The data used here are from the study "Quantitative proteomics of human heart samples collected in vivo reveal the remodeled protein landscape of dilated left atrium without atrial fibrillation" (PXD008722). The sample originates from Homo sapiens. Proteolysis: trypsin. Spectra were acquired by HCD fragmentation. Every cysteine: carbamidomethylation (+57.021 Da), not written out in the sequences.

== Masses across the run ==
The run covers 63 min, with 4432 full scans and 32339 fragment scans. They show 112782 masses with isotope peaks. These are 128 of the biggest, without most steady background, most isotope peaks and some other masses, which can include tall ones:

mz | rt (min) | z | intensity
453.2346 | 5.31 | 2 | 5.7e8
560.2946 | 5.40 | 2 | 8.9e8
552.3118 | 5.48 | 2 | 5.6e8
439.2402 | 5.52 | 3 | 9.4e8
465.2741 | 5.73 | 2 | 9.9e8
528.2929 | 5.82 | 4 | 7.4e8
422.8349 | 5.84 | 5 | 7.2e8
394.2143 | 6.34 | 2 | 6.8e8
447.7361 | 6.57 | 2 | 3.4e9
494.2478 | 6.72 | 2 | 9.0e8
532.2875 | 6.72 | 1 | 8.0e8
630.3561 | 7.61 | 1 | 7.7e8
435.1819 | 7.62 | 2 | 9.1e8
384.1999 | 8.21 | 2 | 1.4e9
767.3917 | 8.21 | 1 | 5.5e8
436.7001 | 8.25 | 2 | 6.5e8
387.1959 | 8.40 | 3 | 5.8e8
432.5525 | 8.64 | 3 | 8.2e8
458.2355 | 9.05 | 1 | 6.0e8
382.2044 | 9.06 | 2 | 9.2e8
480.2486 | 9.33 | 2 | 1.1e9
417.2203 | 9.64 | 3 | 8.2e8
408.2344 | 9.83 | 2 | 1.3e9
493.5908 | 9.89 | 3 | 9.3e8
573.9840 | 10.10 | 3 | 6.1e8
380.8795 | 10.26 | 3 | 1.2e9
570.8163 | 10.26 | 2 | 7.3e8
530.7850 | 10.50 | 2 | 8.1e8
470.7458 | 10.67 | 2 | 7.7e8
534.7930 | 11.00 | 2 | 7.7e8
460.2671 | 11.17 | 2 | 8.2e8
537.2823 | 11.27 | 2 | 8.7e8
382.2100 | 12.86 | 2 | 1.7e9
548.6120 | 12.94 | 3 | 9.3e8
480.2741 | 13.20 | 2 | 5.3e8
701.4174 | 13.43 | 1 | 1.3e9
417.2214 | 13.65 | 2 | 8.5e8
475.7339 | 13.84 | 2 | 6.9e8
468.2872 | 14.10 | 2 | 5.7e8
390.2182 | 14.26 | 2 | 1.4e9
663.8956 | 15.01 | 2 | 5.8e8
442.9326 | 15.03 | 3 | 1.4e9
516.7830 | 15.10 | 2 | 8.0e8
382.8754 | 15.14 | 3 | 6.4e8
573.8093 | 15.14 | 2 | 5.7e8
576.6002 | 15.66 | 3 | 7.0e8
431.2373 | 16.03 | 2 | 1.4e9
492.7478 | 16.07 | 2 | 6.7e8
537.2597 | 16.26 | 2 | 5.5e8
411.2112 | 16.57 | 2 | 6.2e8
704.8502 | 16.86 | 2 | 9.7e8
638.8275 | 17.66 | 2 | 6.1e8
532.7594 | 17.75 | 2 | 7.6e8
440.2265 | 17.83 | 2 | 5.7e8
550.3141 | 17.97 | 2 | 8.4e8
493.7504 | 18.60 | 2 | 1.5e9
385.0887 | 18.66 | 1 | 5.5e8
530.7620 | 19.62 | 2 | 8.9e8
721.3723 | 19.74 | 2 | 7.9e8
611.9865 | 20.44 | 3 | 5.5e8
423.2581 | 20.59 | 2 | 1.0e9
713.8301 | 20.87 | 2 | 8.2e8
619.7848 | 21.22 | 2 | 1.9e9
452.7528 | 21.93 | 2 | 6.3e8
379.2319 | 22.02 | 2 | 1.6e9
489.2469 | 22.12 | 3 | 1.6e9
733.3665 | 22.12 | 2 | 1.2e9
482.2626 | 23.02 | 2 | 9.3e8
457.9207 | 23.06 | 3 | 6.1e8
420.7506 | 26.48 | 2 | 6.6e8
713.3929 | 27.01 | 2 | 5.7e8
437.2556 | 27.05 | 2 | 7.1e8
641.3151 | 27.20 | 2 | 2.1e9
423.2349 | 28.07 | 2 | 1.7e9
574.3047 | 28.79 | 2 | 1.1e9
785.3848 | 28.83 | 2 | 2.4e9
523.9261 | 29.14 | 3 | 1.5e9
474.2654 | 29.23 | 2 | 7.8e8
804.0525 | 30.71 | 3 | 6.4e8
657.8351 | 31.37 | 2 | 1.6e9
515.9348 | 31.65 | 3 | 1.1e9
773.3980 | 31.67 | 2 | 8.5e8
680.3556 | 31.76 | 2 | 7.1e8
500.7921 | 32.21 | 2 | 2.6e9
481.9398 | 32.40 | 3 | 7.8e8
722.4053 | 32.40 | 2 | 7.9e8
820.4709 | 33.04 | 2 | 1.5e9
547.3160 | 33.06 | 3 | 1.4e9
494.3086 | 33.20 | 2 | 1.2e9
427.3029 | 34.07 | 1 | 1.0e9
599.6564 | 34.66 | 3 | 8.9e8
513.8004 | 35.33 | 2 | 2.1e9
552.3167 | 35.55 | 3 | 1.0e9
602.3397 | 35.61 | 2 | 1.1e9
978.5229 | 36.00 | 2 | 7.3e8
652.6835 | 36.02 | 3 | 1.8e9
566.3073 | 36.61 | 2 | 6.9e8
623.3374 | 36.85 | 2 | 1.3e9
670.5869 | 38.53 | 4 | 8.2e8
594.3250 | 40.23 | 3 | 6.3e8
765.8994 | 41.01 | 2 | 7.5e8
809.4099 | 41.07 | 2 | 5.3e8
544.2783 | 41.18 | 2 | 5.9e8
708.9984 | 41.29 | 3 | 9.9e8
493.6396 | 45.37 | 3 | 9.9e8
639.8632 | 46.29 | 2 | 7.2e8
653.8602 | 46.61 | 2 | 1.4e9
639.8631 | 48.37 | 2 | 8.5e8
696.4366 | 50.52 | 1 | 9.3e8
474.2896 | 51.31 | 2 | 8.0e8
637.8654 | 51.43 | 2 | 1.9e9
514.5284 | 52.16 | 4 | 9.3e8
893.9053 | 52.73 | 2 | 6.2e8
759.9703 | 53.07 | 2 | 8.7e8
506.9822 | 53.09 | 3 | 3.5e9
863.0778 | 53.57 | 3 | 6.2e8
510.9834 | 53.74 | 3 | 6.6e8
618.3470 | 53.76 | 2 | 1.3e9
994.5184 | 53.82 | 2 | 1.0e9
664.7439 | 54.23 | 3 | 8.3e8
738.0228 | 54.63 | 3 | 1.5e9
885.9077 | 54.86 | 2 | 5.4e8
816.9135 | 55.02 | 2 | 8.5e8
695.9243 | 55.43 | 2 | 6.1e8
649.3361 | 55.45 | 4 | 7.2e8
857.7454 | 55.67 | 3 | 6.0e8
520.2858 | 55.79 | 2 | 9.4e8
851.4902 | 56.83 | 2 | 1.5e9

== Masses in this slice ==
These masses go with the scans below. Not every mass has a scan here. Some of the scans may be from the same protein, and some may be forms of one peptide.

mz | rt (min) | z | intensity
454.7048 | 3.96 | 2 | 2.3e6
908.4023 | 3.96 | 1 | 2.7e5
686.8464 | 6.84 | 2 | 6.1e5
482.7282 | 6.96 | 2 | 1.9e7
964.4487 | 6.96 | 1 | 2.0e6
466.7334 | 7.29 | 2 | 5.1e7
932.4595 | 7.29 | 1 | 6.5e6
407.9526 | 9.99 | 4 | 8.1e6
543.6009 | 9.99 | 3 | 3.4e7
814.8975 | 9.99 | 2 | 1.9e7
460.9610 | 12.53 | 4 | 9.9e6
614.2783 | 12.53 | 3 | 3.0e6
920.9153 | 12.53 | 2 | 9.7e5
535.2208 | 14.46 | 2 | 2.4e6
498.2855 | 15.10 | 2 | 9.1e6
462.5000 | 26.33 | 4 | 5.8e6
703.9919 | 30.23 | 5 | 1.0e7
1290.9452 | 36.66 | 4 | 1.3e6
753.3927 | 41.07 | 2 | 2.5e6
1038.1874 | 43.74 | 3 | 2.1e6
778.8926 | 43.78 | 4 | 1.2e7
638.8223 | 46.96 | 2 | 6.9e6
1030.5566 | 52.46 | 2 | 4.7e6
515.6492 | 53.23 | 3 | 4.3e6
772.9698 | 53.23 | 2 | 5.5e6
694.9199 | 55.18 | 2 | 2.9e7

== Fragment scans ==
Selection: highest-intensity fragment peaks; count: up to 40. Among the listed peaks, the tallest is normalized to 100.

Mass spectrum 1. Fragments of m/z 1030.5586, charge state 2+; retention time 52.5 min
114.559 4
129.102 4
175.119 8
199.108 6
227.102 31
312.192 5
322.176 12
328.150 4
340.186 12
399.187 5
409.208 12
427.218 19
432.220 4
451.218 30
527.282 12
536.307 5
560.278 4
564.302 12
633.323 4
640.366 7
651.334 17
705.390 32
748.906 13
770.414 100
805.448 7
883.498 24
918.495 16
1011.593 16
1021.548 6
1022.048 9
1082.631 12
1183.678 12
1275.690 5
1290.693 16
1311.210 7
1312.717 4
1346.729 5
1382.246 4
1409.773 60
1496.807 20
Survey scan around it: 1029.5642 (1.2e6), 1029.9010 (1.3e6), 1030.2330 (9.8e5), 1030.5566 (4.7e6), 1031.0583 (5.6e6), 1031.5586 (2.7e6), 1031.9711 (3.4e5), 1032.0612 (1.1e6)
Sequence: (pyro)-QLPELSPETAKIPLQQER
Certainty: 99%
Next best: n/a
From: Isoform 10 of Sorbin and SH3 domain-containing protein 2 (SORBS2, O94875-10)
Peak annotations: 175.12 y1; 199.11 internal PE-CO; 227.10 internal PE; 322.18 b3; 328.15 internal PET; 340.19 internal LPE; 399.19 internal PETA; 427.22 internal PELS; 432.22 y3; 451.22 b4; 527.28 internal PETAK; 536.31 a5; 560.28 y4; 564.30 b5; 633.32 b6-H2O; 640.37 internal PETAKI; 651.33 b6; 705.39 y12^2+; 748.91 y13^2+; 770.41 y6; 805.45 y14^2+; 883.50 y7; 918.50 y16^2+; 1011.59 y8; 1021.55 prec-H2O^2+; 1022.05 prec-NH3^2+; 1082.63 y9; 1183.68 y10; 1290.69 b12; 1312.72 y11; 1409.77 y12; 1496.81 y13

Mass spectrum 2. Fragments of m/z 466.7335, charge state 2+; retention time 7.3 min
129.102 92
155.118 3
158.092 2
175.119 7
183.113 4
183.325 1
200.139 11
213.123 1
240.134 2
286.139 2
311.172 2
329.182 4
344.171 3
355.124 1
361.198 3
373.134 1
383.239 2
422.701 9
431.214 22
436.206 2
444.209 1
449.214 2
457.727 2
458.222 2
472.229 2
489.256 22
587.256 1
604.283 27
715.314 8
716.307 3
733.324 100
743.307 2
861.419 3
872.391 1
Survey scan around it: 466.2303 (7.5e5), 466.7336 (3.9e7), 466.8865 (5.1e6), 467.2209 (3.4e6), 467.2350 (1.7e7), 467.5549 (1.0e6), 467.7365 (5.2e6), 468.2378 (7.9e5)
Sequence: AKEDQWR
Certainty: 99%
Next best: n/a
From: Myomesin-1 (MYOM1, P52179)
Peak annotations: 158.09 y1-NH3; 175.12 y1; 183.11 b2-NH3; 200.14 b2; 311.17 b3-H2O; 329.18 b3; 344.17 y2-NH3; 355.12 internal EDQ-H2O; 361.20 y2; 373.13 internal EDQ; 422.70 y6-NH3^2+; 431.21 y6^2+; 444.21 b4; 457.73 prec-H2O^2+; 458.22 prec-NH3^2+; 472.23 y3-NH3; 489.26 y3; 587.26 y4-NH3; 604.28 y4; 715.31 y5-H2O; 733.32 y5; 861.42 y6

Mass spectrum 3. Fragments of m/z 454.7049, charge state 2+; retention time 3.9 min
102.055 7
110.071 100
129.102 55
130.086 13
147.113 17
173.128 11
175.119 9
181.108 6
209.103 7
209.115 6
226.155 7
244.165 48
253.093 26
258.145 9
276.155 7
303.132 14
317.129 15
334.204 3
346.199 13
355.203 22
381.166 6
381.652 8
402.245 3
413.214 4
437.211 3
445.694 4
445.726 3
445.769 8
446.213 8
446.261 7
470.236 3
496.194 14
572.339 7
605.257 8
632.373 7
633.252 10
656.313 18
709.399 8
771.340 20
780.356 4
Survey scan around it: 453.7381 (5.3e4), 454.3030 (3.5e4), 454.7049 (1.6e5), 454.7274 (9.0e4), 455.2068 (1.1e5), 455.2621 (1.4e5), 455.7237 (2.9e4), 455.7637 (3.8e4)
Sequence: HDWGHEK
Certainty: 99%
Next best: n/a
From: Kininogen-1 (KNG1, P01042)
Peak annotations: 102.06 immonium E; 110.07 immonium H; 129.10 y1-H2O; 130.09 y1-NH3; 147.11 y1; 253.09 b2; 258.15 y2-H2O; 276.16 y2; 317.13 b5^2+; 381.17 internal WGH; 381.65 b6^2+; 413.21 y3; 445.69 prec-H2O^2+; 470.24 y4; 496.19 b4; 605.26 a5; 633.25 b5; 656.31 y5; 771.34 y6

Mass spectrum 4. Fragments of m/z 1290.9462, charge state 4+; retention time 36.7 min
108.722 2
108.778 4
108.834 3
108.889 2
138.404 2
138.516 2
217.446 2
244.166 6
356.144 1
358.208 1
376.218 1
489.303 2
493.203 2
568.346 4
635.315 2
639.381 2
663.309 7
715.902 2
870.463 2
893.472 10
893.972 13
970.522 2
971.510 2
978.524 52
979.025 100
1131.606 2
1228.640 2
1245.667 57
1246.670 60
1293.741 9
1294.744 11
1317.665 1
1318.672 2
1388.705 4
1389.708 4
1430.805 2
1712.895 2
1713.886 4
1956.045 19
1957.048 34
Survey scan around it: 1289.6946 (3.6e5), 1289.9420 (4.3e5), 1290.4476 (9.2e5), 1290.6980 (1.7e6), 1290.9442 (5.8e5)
Sequence: none found

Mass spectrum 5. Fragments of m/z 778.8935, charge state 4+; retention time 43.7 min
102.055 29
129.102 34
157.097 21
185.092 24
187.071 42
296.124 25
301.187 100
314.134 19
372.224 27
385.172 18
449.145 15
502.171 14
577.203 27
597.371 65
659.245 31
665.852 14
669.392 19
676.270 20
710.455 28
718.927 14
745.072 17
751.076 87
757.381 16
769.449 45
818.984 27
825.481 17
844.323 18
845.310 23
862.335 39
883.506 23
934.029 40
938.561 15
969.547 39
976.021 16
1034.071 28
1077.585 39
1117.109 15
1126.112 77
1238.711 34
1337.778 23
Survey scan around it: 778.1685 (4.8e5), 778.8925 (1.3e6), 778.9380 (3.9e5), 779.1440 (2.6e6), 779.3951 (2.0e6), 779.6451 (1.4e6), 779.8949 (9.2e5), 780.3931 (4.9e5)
Sequence: CSNSAGVGEPSEATEVTVVGDKLDIPKAPGK
Certainty: 99%
Next best: n/a
From: Myomesin-1 (MYOM1, P52179)
Peak annotations: 102.06 immonium E; 129.10 y1-H2O; 157.10 internal GV; 185.09 internal PS; 187.07 internal GE; 296.12 internal EPS-H2O; 301.19 y3; 314.13 internal EPS; 372.22 y4; 385.17 internal PSEA; 449.15 b4; 502.17 b5-H2O; 577.20 b6; 597.37 y6; 659.25 b7-NH3; 669.39 y13^2+; 676.27 b7; 710.46 y7; 718.93 y14^2+; 751.08 y22^3+; 769.45 y15^2+; 818.98 y16^2+; 825.48 y8; 844.32 b9-H2O; 845.31 b9-NH3; 862.34 b9; 883.51 y17^2+; 934.03 y18^2+; 938.56 y9; 969.55 y19^2+; 1034.07 y20^2+; 1077.59 y21^2+; 1117.11 y22-H2O^2+; 1126.11 y22^2+; 1238.71 y12; 1337.78 y13

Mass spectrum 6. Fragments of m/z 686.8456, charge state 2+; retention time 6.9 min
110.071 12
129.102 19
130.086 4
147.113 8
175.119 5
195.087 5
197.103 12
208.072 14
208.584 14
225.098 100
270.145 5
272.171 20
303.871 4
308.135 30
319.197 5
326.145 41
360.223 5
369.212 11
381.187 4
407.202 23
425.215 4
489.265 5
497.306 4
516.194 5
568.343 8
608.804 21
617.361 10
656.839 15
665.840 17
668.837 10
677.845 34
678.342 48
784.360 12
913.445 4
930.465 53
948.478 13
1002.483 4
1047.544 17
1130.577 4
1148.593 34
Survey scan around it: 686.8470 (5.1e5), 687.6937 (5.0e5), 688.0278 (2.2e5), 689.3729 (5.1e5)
Sequence: SHTVW(ox)EKENVK
Certainty: 75%
Next best: something else, probability 25%
From: Myomesin-1 (MYOM1, P52179), if the peptide is right
Peak annotations: 110.07 immonium H; 129.10 y1-H2O; 130.09 y1-NH3; 147.11 y1; 197.10 a2; 225.10 b2; 308.14 b3-H2O; 326.15 b3; 360.22 y3; 407.20 b4-H2O; 425.22 b4; 489.27 y4; 617.36 y5; 677.85 prec-H2O^2+; 678.34 prec-H2O^2+ isotope; 930.47 y7-H2O; 948.48 y7; 1047.54 y8; 1130.58 y9-H2O; 1148.59 y9

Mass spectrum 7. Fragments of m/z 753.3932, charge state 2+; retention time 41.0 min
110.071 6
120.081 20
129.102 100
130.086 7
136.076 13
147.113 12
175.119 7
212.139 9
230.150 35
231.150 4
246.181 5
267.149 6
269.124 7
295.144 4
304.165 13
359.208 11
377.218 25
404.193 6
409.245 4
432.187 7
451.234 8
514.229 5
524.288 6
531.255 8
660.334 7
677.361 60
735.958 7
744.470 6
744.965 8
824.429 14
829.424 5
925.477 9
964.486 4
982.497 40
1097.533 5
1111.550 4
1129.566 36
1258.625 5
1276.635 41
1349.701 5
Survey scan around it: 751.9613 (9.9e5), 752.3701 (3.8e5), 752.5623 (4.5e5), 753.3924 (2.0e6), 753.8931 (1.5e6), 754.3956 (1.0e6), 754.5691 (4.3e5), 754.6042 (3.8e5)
Sequence: TKFFGTFPGNYVK
Certainty: 99%
Next best: n/a
From: Isoform 10 of Sorbin and SH3 domain-containing protein 2 (SORBS2, O94875-10) (or a close relative)
Peak annotations: 120.08 immonium F; 129.10 y1-H2O; 130.09 y1-NH3; 136.08 immonium Y; 147.11 y1; 212.14 b2-H2O; 230.15 b2; 246.18 y2; 267.15 internal FF-CO; 269.12 internal PGN; 295.14 internal FF; 359.21 b3-H2O; 377.22 b3; 409.25 y3; 432.19 internal PGNY; 524.29 b4; 531.26 internal PGNYV; 660.33 y6-NH3; 677.36 y6; 824.43 y7; 829.42 b7; 925.48 y8; 964.49 y9-H2O; 982.50 y9; 1097.53 b10; 1111.55 y10-H2O; 1129.57 y10; 1258.63 y11-H2O; 1276.64 y11

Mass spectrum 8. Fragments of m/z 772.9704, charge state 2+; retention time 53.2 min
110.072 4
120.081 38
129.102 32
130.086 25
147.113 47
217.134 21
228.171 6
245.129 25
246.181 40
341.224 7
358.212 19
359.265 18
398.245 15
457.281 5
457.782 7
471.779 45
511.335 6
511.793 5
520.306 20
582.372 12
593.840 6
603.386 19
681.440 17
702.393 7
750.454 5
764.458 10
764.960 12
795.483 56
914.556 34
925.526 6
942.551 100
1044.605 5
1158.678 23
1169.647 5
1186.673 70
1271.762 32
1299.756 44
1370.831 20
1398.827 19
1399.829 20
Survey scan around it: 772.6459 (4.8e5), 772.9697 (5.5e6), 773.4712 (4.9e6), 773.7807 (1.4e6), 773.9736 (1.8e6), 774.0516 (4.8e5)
Sequence: RILQAVNFPFLVK
Certainty: 99%
Next best: n/a
From: cAMP-dependent protein kinase catalytic subunit alpha (PRKACA, P17612)
Peak annotations: 120.08 immonium F; 129.10 y1-H2O; 130.09 y1-NH3; 147.11 y1; 217.13 internal FP-CO; 228.17 y2-H2O; 245.13 internal FP; 246.18 y2; 341.22 b6^2+; 358.21 internal PFL; 359.27 y3; 398.25 b7^2+; 457.28 internal PFLV; 471.78 b8^2+; 511.34 b4; 511.79 b9-NH3^2+; 520.31 b9^2+; 582.37 b5; 593.84 b10^2+; 603.39 y5; 681.44 b6; 750.45 y6; 764.46 prec-NH3^2+; 764.96 prec-NH3^2+ isotope; 795.48 b7; 914.56 a8; 925.53 b8-NH3; 942.55 b8; 1158.68 a10; 1169.65 b10-NH3; 1186.67 b10; 1271.76 a11; 1299.76 b11; 1370.83 a12; 1398.83 b12; 1399.83 b12 isotope

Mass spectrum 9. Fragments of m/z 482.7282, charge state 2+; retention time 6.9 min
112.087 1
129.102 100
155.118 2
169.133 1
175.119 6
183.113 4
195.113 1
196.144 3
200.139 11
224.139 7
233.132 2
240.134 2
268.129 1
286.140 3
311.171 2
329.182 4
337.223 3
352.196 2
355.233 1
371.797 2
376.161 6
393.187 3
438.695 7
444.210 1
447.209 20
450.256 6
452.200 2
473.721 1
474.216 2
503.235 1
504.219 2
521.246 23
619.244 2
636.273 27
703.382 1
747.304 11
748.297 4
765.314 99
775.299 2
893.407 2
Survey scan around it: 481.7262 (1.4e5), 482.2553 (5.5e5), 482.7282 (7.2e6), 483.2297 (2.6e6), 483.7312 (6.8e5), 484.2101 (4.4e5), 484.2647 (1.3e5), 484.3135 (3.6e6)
Compared with scan 2, the neutral mass is about 31.99 Da heavier. Shared peaks include scan 2's b2, b3, b4 and y1. Moved by the same mass: scan 2's y2 to 393.19, y3 to 521.25, y4 to 636.27, y5 to 765.31, y6 to 893.41.
Sequence: AKEDQW(diox)R
Certainty: 90%
Next best: n/a
From: Myomesin-1 (MYOM1, P52179)
Peak annotations: 112.09 immonium R-NH3; 175.12 y1; 183.11 b2-NH3; 200.14 b2; 311.17 b3-H2O; 329.18 b3; 376.16 y2-NH3; 393.19 y2; 438.70 y6-NH3^2+; 444.21 b4; 447.21 y6^2+; 473.72 prec-H2O^2+; 474.22 prec-NH3^2+; 503.24 y3-H2O; 504.22 y3-NH3; 521.25 y3; 619.24 y4-NH3; 636.27 y4; 747.30 y5-H2O; 765.31 y5; 893.41 y6

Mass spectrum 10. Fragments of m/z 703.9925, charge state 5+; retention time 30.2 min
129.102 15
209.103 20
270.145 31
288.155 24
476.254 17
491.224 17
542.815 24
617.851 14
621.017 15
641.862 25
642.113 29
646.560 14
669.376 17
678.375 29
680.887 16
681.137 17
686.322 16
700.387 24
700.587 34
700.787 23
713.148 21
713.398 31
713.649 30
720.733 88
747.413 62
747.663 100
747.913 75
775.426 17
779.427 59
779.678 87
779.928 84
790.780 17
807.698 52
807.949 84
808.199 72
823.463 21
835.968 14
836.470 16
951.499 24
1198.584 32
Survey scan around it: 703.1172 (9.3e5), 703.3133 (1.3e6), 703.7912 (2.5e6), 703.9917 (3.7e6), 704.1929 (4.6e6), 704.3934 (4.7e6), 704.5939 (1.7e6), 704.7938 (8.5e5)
Sequence: SSILQHERPPPLPTTPTPVPREPGRKPLSSSR as its M+1 isotope
Certainty: 60%
Next best: something else, probability 40%
From: Isoform 10 of Sorbin and SH3 domain-containing protein 2 (SORBS2, O94875-10) (or a close relative), if the peptide is right
Peak annotations: 270.15 b3-H2O; 288.16 b3; 476.25 b8^2+; 542.82 y10^2+; 621.02 y17^3+; 669.38 b12-H2O^2+; 678.38 b12^2+; 700.39 prec-NH3^5+; 700.59 prec-NH3^5+ isotope; 700.79 prec-NH3^5+ 2nd isotope; 720.73 y20^3+; 790.78 y22^3+; 823.46 y15-NH3^2+; 951.50 b8

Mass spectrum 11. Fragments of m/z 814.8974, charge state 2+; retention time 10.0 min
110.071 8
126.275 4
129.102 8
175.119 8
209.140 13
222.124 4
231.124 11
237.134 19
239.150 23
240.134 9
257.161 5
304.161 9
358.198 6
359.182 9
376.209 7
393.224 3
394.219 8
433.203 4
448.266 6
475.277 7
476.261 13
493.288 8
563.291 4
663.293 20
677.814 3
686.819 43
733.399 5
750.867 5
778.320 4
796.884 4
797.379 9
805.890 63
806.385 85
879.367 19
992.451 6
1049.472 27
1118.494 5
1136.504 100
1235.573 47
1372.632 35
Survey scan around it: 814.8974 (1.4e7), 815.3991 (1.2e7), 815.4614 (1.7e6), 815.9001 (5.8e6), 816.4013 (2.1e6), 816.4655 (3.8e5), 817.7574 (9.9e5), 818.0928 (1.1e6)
Sequence: QKHVSGITDTEEER
Certainty: 99%
Next best: n/a
From: Myomesin-1 (MYOM1, P52179)
Peak annotations: 110.07 immonium H; 175.12 y1; 209.14 internal HV-CO; 237.13 internal HV; 239.15 b2-H2O; 240.13 b2-NH3; 257.16 b2; 304.16 y2; 376.21 b3-H2O; 394.22 b3; 433.20 y3; 475.28 b4-H2O; 476.26 b4-NH3; 493.29 b4; 563.29 b5-NH3; 663.29 y5; 677.81 y12-H2O^2+; 686.82 y12^2+; 733.40 b7-NH3; 750.87 y13^2+; 778.32 y6; 805.89 prec-H2O^2+; 806.39 prec-NH3^2+; 879.37 y7; 992.45 y8; 1049.47 y9; 1118.49 y10-H2O; 1136.50 y10; 1235.57 y11; 1372.63 y12

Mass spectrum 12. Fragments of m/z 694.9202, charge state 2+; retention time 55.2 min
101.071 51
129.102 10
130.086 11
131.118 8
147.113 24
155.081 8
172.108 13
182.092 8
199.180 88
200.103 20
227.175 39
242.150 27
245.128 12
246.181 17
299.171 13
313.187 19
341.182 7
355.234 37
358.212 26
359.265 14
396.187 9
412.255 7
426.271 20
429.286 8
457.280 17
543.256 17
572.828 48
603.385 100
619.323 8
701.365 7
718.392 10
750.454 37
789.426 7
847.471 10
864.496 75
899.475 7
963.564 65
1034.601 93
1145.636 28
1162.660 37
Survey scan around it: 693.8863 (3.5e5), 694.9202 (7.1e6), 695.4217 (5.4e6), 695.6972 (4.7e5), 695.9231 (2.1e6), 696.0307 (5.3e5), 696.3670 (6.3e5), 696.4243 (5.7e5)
Compared with scan 8, this peptide measures about 156.10 Da lighter. The peaks in common include scan 8's y1, y2, y3, y5 and y6. Shifted by that mass: that scan's b4 to 355.23 (b3 here), b5 to 426.27 (b4 here).
Sequence: ILQAVNFPFLVK
Certainty: 99%
Next best: n/a
From: cAMP-dependent protein kinase catalytic subunit alpha (PRKACA, P17612)
Peak annotations: 101.07 immonium Q; 129.10 y1-H2O; 130.09 y1-NH3; 147.11 y1; 172.11 internal QA-CO; 199.18 a2; 200.10 internal QA; 227.18 b2; 242.15 internal LQ; 245.13 internal FP; 246.18 y2; 299.17 internal QAV; 313.19 internal LQA; 355.23 b3; 358.21 internal PFL; 359.27 y3; 412.26 internal LQAV; 426.27 b4; 457.28 internal PFLV; 603.39 y5; 750.45 y6; 847.47 y7-NH3; 864.50 y7; 963.56 y8; 1034.60 y9; 1145.64 y10-NH3; 1162.66 y10

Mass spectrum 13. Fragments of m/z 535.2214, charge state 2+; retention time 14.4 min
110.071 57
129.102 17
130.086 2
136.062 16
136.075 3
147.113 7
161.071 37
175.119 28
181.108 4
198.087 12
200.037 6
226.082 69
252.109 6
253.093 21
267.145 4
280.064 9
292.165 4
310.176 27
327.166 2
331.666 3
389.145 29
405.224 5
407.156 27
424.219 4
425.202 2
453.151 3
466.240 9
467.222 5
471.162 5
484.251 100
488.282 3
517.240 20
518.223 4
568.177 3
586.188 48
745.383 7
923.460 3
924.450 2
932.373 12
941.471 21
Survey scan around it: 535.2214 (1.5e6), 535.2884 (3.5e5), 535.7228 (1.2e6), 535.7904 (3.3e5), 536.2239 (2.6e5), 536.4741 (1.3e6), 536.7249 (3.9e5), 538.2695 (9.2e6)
Sequence: HDW(diox)DPPDR
Certainty: 90%
Next best: n/a
From: Isoform 10 of Sorbin and SH3 domain-containing protein 2 (SORBS2, O94875-10) (or a close relative)
Peak annotations: 110.07 immonium H; 175.12 y1; 253.09 b2; 453.15 b3-H2O; 466.24 y4-H2O; 467.22 y4-NH3; 471.16 b3; 484.25 y4; 568.18 b4-H2O; 586.19 b4; 932.37 y7

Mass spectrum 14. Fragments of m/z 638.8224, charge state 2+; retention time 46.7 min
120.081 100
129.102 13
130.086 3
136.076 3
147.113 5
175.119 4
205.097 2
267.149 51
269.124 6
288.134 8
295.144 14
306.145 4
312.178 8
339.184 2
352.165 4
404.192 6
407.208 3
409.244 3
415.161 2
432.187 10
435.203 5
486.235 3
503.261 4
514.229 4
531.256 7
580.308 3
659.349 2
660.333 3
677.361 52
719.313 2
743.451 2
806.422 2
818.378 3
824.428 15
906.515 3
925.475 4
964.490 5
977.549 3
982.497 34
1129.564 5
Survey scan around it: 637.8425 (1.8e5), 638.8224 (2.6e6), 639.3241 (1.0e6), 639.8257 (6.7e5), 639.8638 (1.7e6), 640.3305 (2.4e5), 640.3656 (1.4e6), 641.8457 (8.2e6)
Against scan 7, the neutral mass is about 229.14 Da lighter. Recurring here: that scan's y1, y3, y6, y7, y8, y9 and y10. Moved by the same mass: scan 7's b4 to 295.14 (b2 here).
Sequence: FFGTFPGNYVK
Certainty: 99%
Next best: n/a
From: Isoform 10 of Sorbin and SH3 domain-containing protein 2 (SORBS2, O94875-10) (or a close relative)
Peak annotations: 120.08 immonium F; 129.10 y1-H2O; 130.09 y1-NH3; 136.08 immonium Y; 147.11 y1; 205.10 internal FG; 267.15 a2; 269.12 internal PGN; 288.13 internal FGT-H2O; 295.14 b2; 306.15 internal FGT; 339.18 y6^2+; 352.17 b3; 409.24 y3; 432.19 internal PGNY; 435.20 b4-H2O; 531.26 internal PGNYV; 580.31 y5; 660.33 y6-NH3; 677.36 y6; 824.43 y7; 925.48 y8; 964.49 y9-H2O; 982.50 y9; 1129.56 y10

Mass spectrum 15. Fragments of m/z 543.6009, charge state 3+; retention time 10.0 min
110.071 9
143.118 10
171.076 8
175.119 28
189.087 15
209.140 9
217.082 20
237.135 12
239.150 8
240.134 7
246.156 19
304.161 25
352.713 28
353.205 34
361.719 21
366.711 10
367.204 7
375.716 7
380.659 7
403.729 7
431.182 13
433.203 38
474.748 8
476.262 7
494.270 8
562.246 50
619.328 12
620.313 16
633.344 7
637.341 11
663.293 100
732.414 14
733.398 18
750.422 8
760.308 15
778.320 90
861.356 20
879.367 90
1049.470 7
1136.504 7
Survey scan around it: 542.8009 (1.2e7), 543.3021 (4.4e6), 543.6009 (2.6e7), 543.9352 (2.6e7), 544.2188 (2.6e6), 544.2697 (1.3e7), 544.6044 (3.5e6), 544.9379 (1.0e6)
Same neutral mass as scan 11, at another charge and at about the same time. Recurring here: that scan's y1, y2, y3, y5, y6, y7, y9 and y10.
Sequence: QKHVSGITDTEEER
Certainty: 99%
Next best: n/a
From: Myomesin-1 (MYOM1, P52179)
Peak annotations: 110.07 immonium H; 175.12 y1; 189.09 internal TD-CO; 209.14 internal HV-CO; 217.08 internal TD; 237.14 internal HV; 239.15 b2-H2O; 240.13 b2-NH3; 304.16 y2; 366.71 b7-H2O^2+; 367.20 b7-NH3^2+; 375.72 b7^2+; 380.66 y6-H2O^2+; 431.18 y7-H2O^2+; 433.20 y3; 474.75 b9-H2O^2+; 476.26 b4-NH3; 562.25 y4; 619.33 b6-H2O; 620.31 b6-NH3; 637.34 b6; 663.29 y5; 732.41 b7-H2O; 733.40 b7-NH3; 750.42 b7; 760.31 y6-H2O; 778.32 y6; 861.36 y7-H2O; 879.37 y7; 1049.47 y9; 1136.50 y10

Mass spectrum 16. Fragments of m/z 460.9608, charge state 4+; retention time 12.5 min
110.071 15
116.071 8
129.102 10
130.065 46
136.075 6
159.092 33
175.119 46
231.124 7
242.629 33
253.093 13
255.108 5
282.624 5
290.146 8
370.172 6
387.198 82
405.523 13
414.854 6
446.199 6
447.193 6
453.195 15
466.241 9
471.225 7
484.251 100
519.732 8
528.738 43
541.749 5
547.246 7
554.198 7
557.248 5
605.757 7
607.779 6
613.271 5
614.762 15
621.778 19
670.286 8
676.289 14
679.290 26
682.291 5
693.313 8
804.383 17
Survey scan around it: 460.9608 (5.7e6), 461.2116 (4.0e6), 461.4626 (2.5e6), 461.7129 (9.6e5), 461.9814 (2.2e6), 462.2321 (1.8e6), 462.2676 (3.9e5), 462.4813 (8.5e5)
Sequence: DRSSTEKHDWDPPDR
Certainty: 99%
Next best: n/a
From: Isoform 10 of Sorbin and SH3 domain-containing protein 2 (SORBS2, O94875-10) (or a close relative)
Peak annotations: 110.07 immonium H; 159.09 immonium W; 175.12 y1; 242.63 y4^2+; 253.09 internal HD; 255.11 b2-NH3; 290.15 y2; 370.17 y3-NH3; 387.20 y3; 414.85 b10^3+; 446.20 b4; 453.20 b11^3+; 466.24 y4-H2O; 471.23 b8^2+; 484.25 y4; 519.73 b9-H2O^2+; 528.74 b9^2+; 547.25 b5; 554.20 internal HDWD; 621.78 b10^2+; 670.29 b11-H2O^2+; 676.29 b6; 679.29 b11^2+; 804.38 b7

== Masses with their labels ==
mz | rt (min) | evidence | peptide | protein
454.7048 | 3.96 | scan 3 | HDWGHEK | KNG1
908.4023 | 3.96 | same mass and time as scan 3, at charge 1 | HDWGHEK | KNG1
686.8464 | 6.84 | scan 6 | SHTVW(ox)EKENVK (uncertain) | MYOM1, if the peptide is right
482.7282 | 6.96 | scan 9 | AKEDQW(diox)R | MYOM1
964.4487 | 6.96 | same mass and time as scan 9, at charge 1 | AKEDQW(diox)R | MYOM1
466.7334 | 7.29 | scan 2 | AKEDQWR | MYOM1
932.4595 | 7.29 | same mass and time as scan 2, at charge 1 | AKEDQWR | MYOM1
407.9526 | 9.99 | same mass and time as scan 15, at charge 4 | QKHVSGITDTEEER | MYOM1
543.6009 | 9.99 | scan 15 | QKHVSGITDTEEER | MYOM1
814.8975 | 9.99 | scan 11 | QKHVSGITDTEEER | MYOM1
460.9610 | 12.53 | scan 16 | DRSSTEKHDWDPPDR | SORBS2 (or a close relative)
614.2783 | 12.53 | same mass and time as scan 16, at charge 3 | DRSSTEKHDWDPPDR | SORBS2 (or a close relative)
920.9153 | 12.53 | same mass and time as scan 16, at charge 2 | DRSSTEKHDWDPPDR | SORBS2 (or a close relative)
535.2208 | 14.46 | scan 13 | HDW(diox)DPPDR | SORBS2 (or a close relative)
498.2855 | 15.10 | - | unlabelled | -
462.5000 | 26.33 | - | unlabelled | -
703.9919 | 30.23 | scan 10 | SSILQHERPPPLPTTPTPVPREPGRKPLSSSR as its M+1 isotope (uncertain) | SORBS2 (or a close relative), if the peptide is right
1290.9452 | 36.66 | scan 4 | unlabelled | -
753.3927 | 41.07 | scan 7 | TKFFGTFPGNYVK | SORBS2 (or a close relative)
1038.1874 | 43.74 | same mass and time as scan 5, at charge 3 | CSNSAGVGEPSEATEVTVVGDKLDIPKAPGK | MYOM1
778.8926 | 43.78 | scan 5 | CSNSAGVGEPSEATEVTVVGDKLDIPKAPGK | MYOM1
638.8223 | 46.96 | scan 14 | FFGTFPGNYVK | SORBS2 (or a close relative)
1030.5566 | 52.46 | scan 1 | (pyro)-QLPELSPETAKIPLQQER | SORBS2
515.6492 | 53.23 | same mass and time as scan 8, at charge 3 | RILQAVNFPFLVK | PRKACA
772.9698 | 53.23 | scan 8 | RILQAVNFPFLVK | PRKACA
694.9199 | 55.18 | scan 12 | ILQAVNFPFLVK | PRKACA

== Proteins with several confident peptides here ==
- Scans 1, 7, 13, 14 and 16: 5 peptides of Isoform 10 of Sorbin and SH3 domain-containing protein 2 (SORBS2, O94875-10). These scans cover residues 131-148, 363-377 and 810-822 of its 824 residues. 4 of the peptides could also come from a close relative. Scan 10 may belong here too.
- Scans 2, 5, 9, 11 and 15: 3 peptides of Myomesin-1 (MYOM1, P52179). These scans cover residues 145-158, 714-744 and 1082-1088 of its 1685 residues. Scan 6 may belong here too.
- Scans 8 and 12: 2 peptides of cAMP-dependent protein kinase catalytic subunit alpha (PRKACA, P17612). These scans cover residues 94-106 of its 351 residues.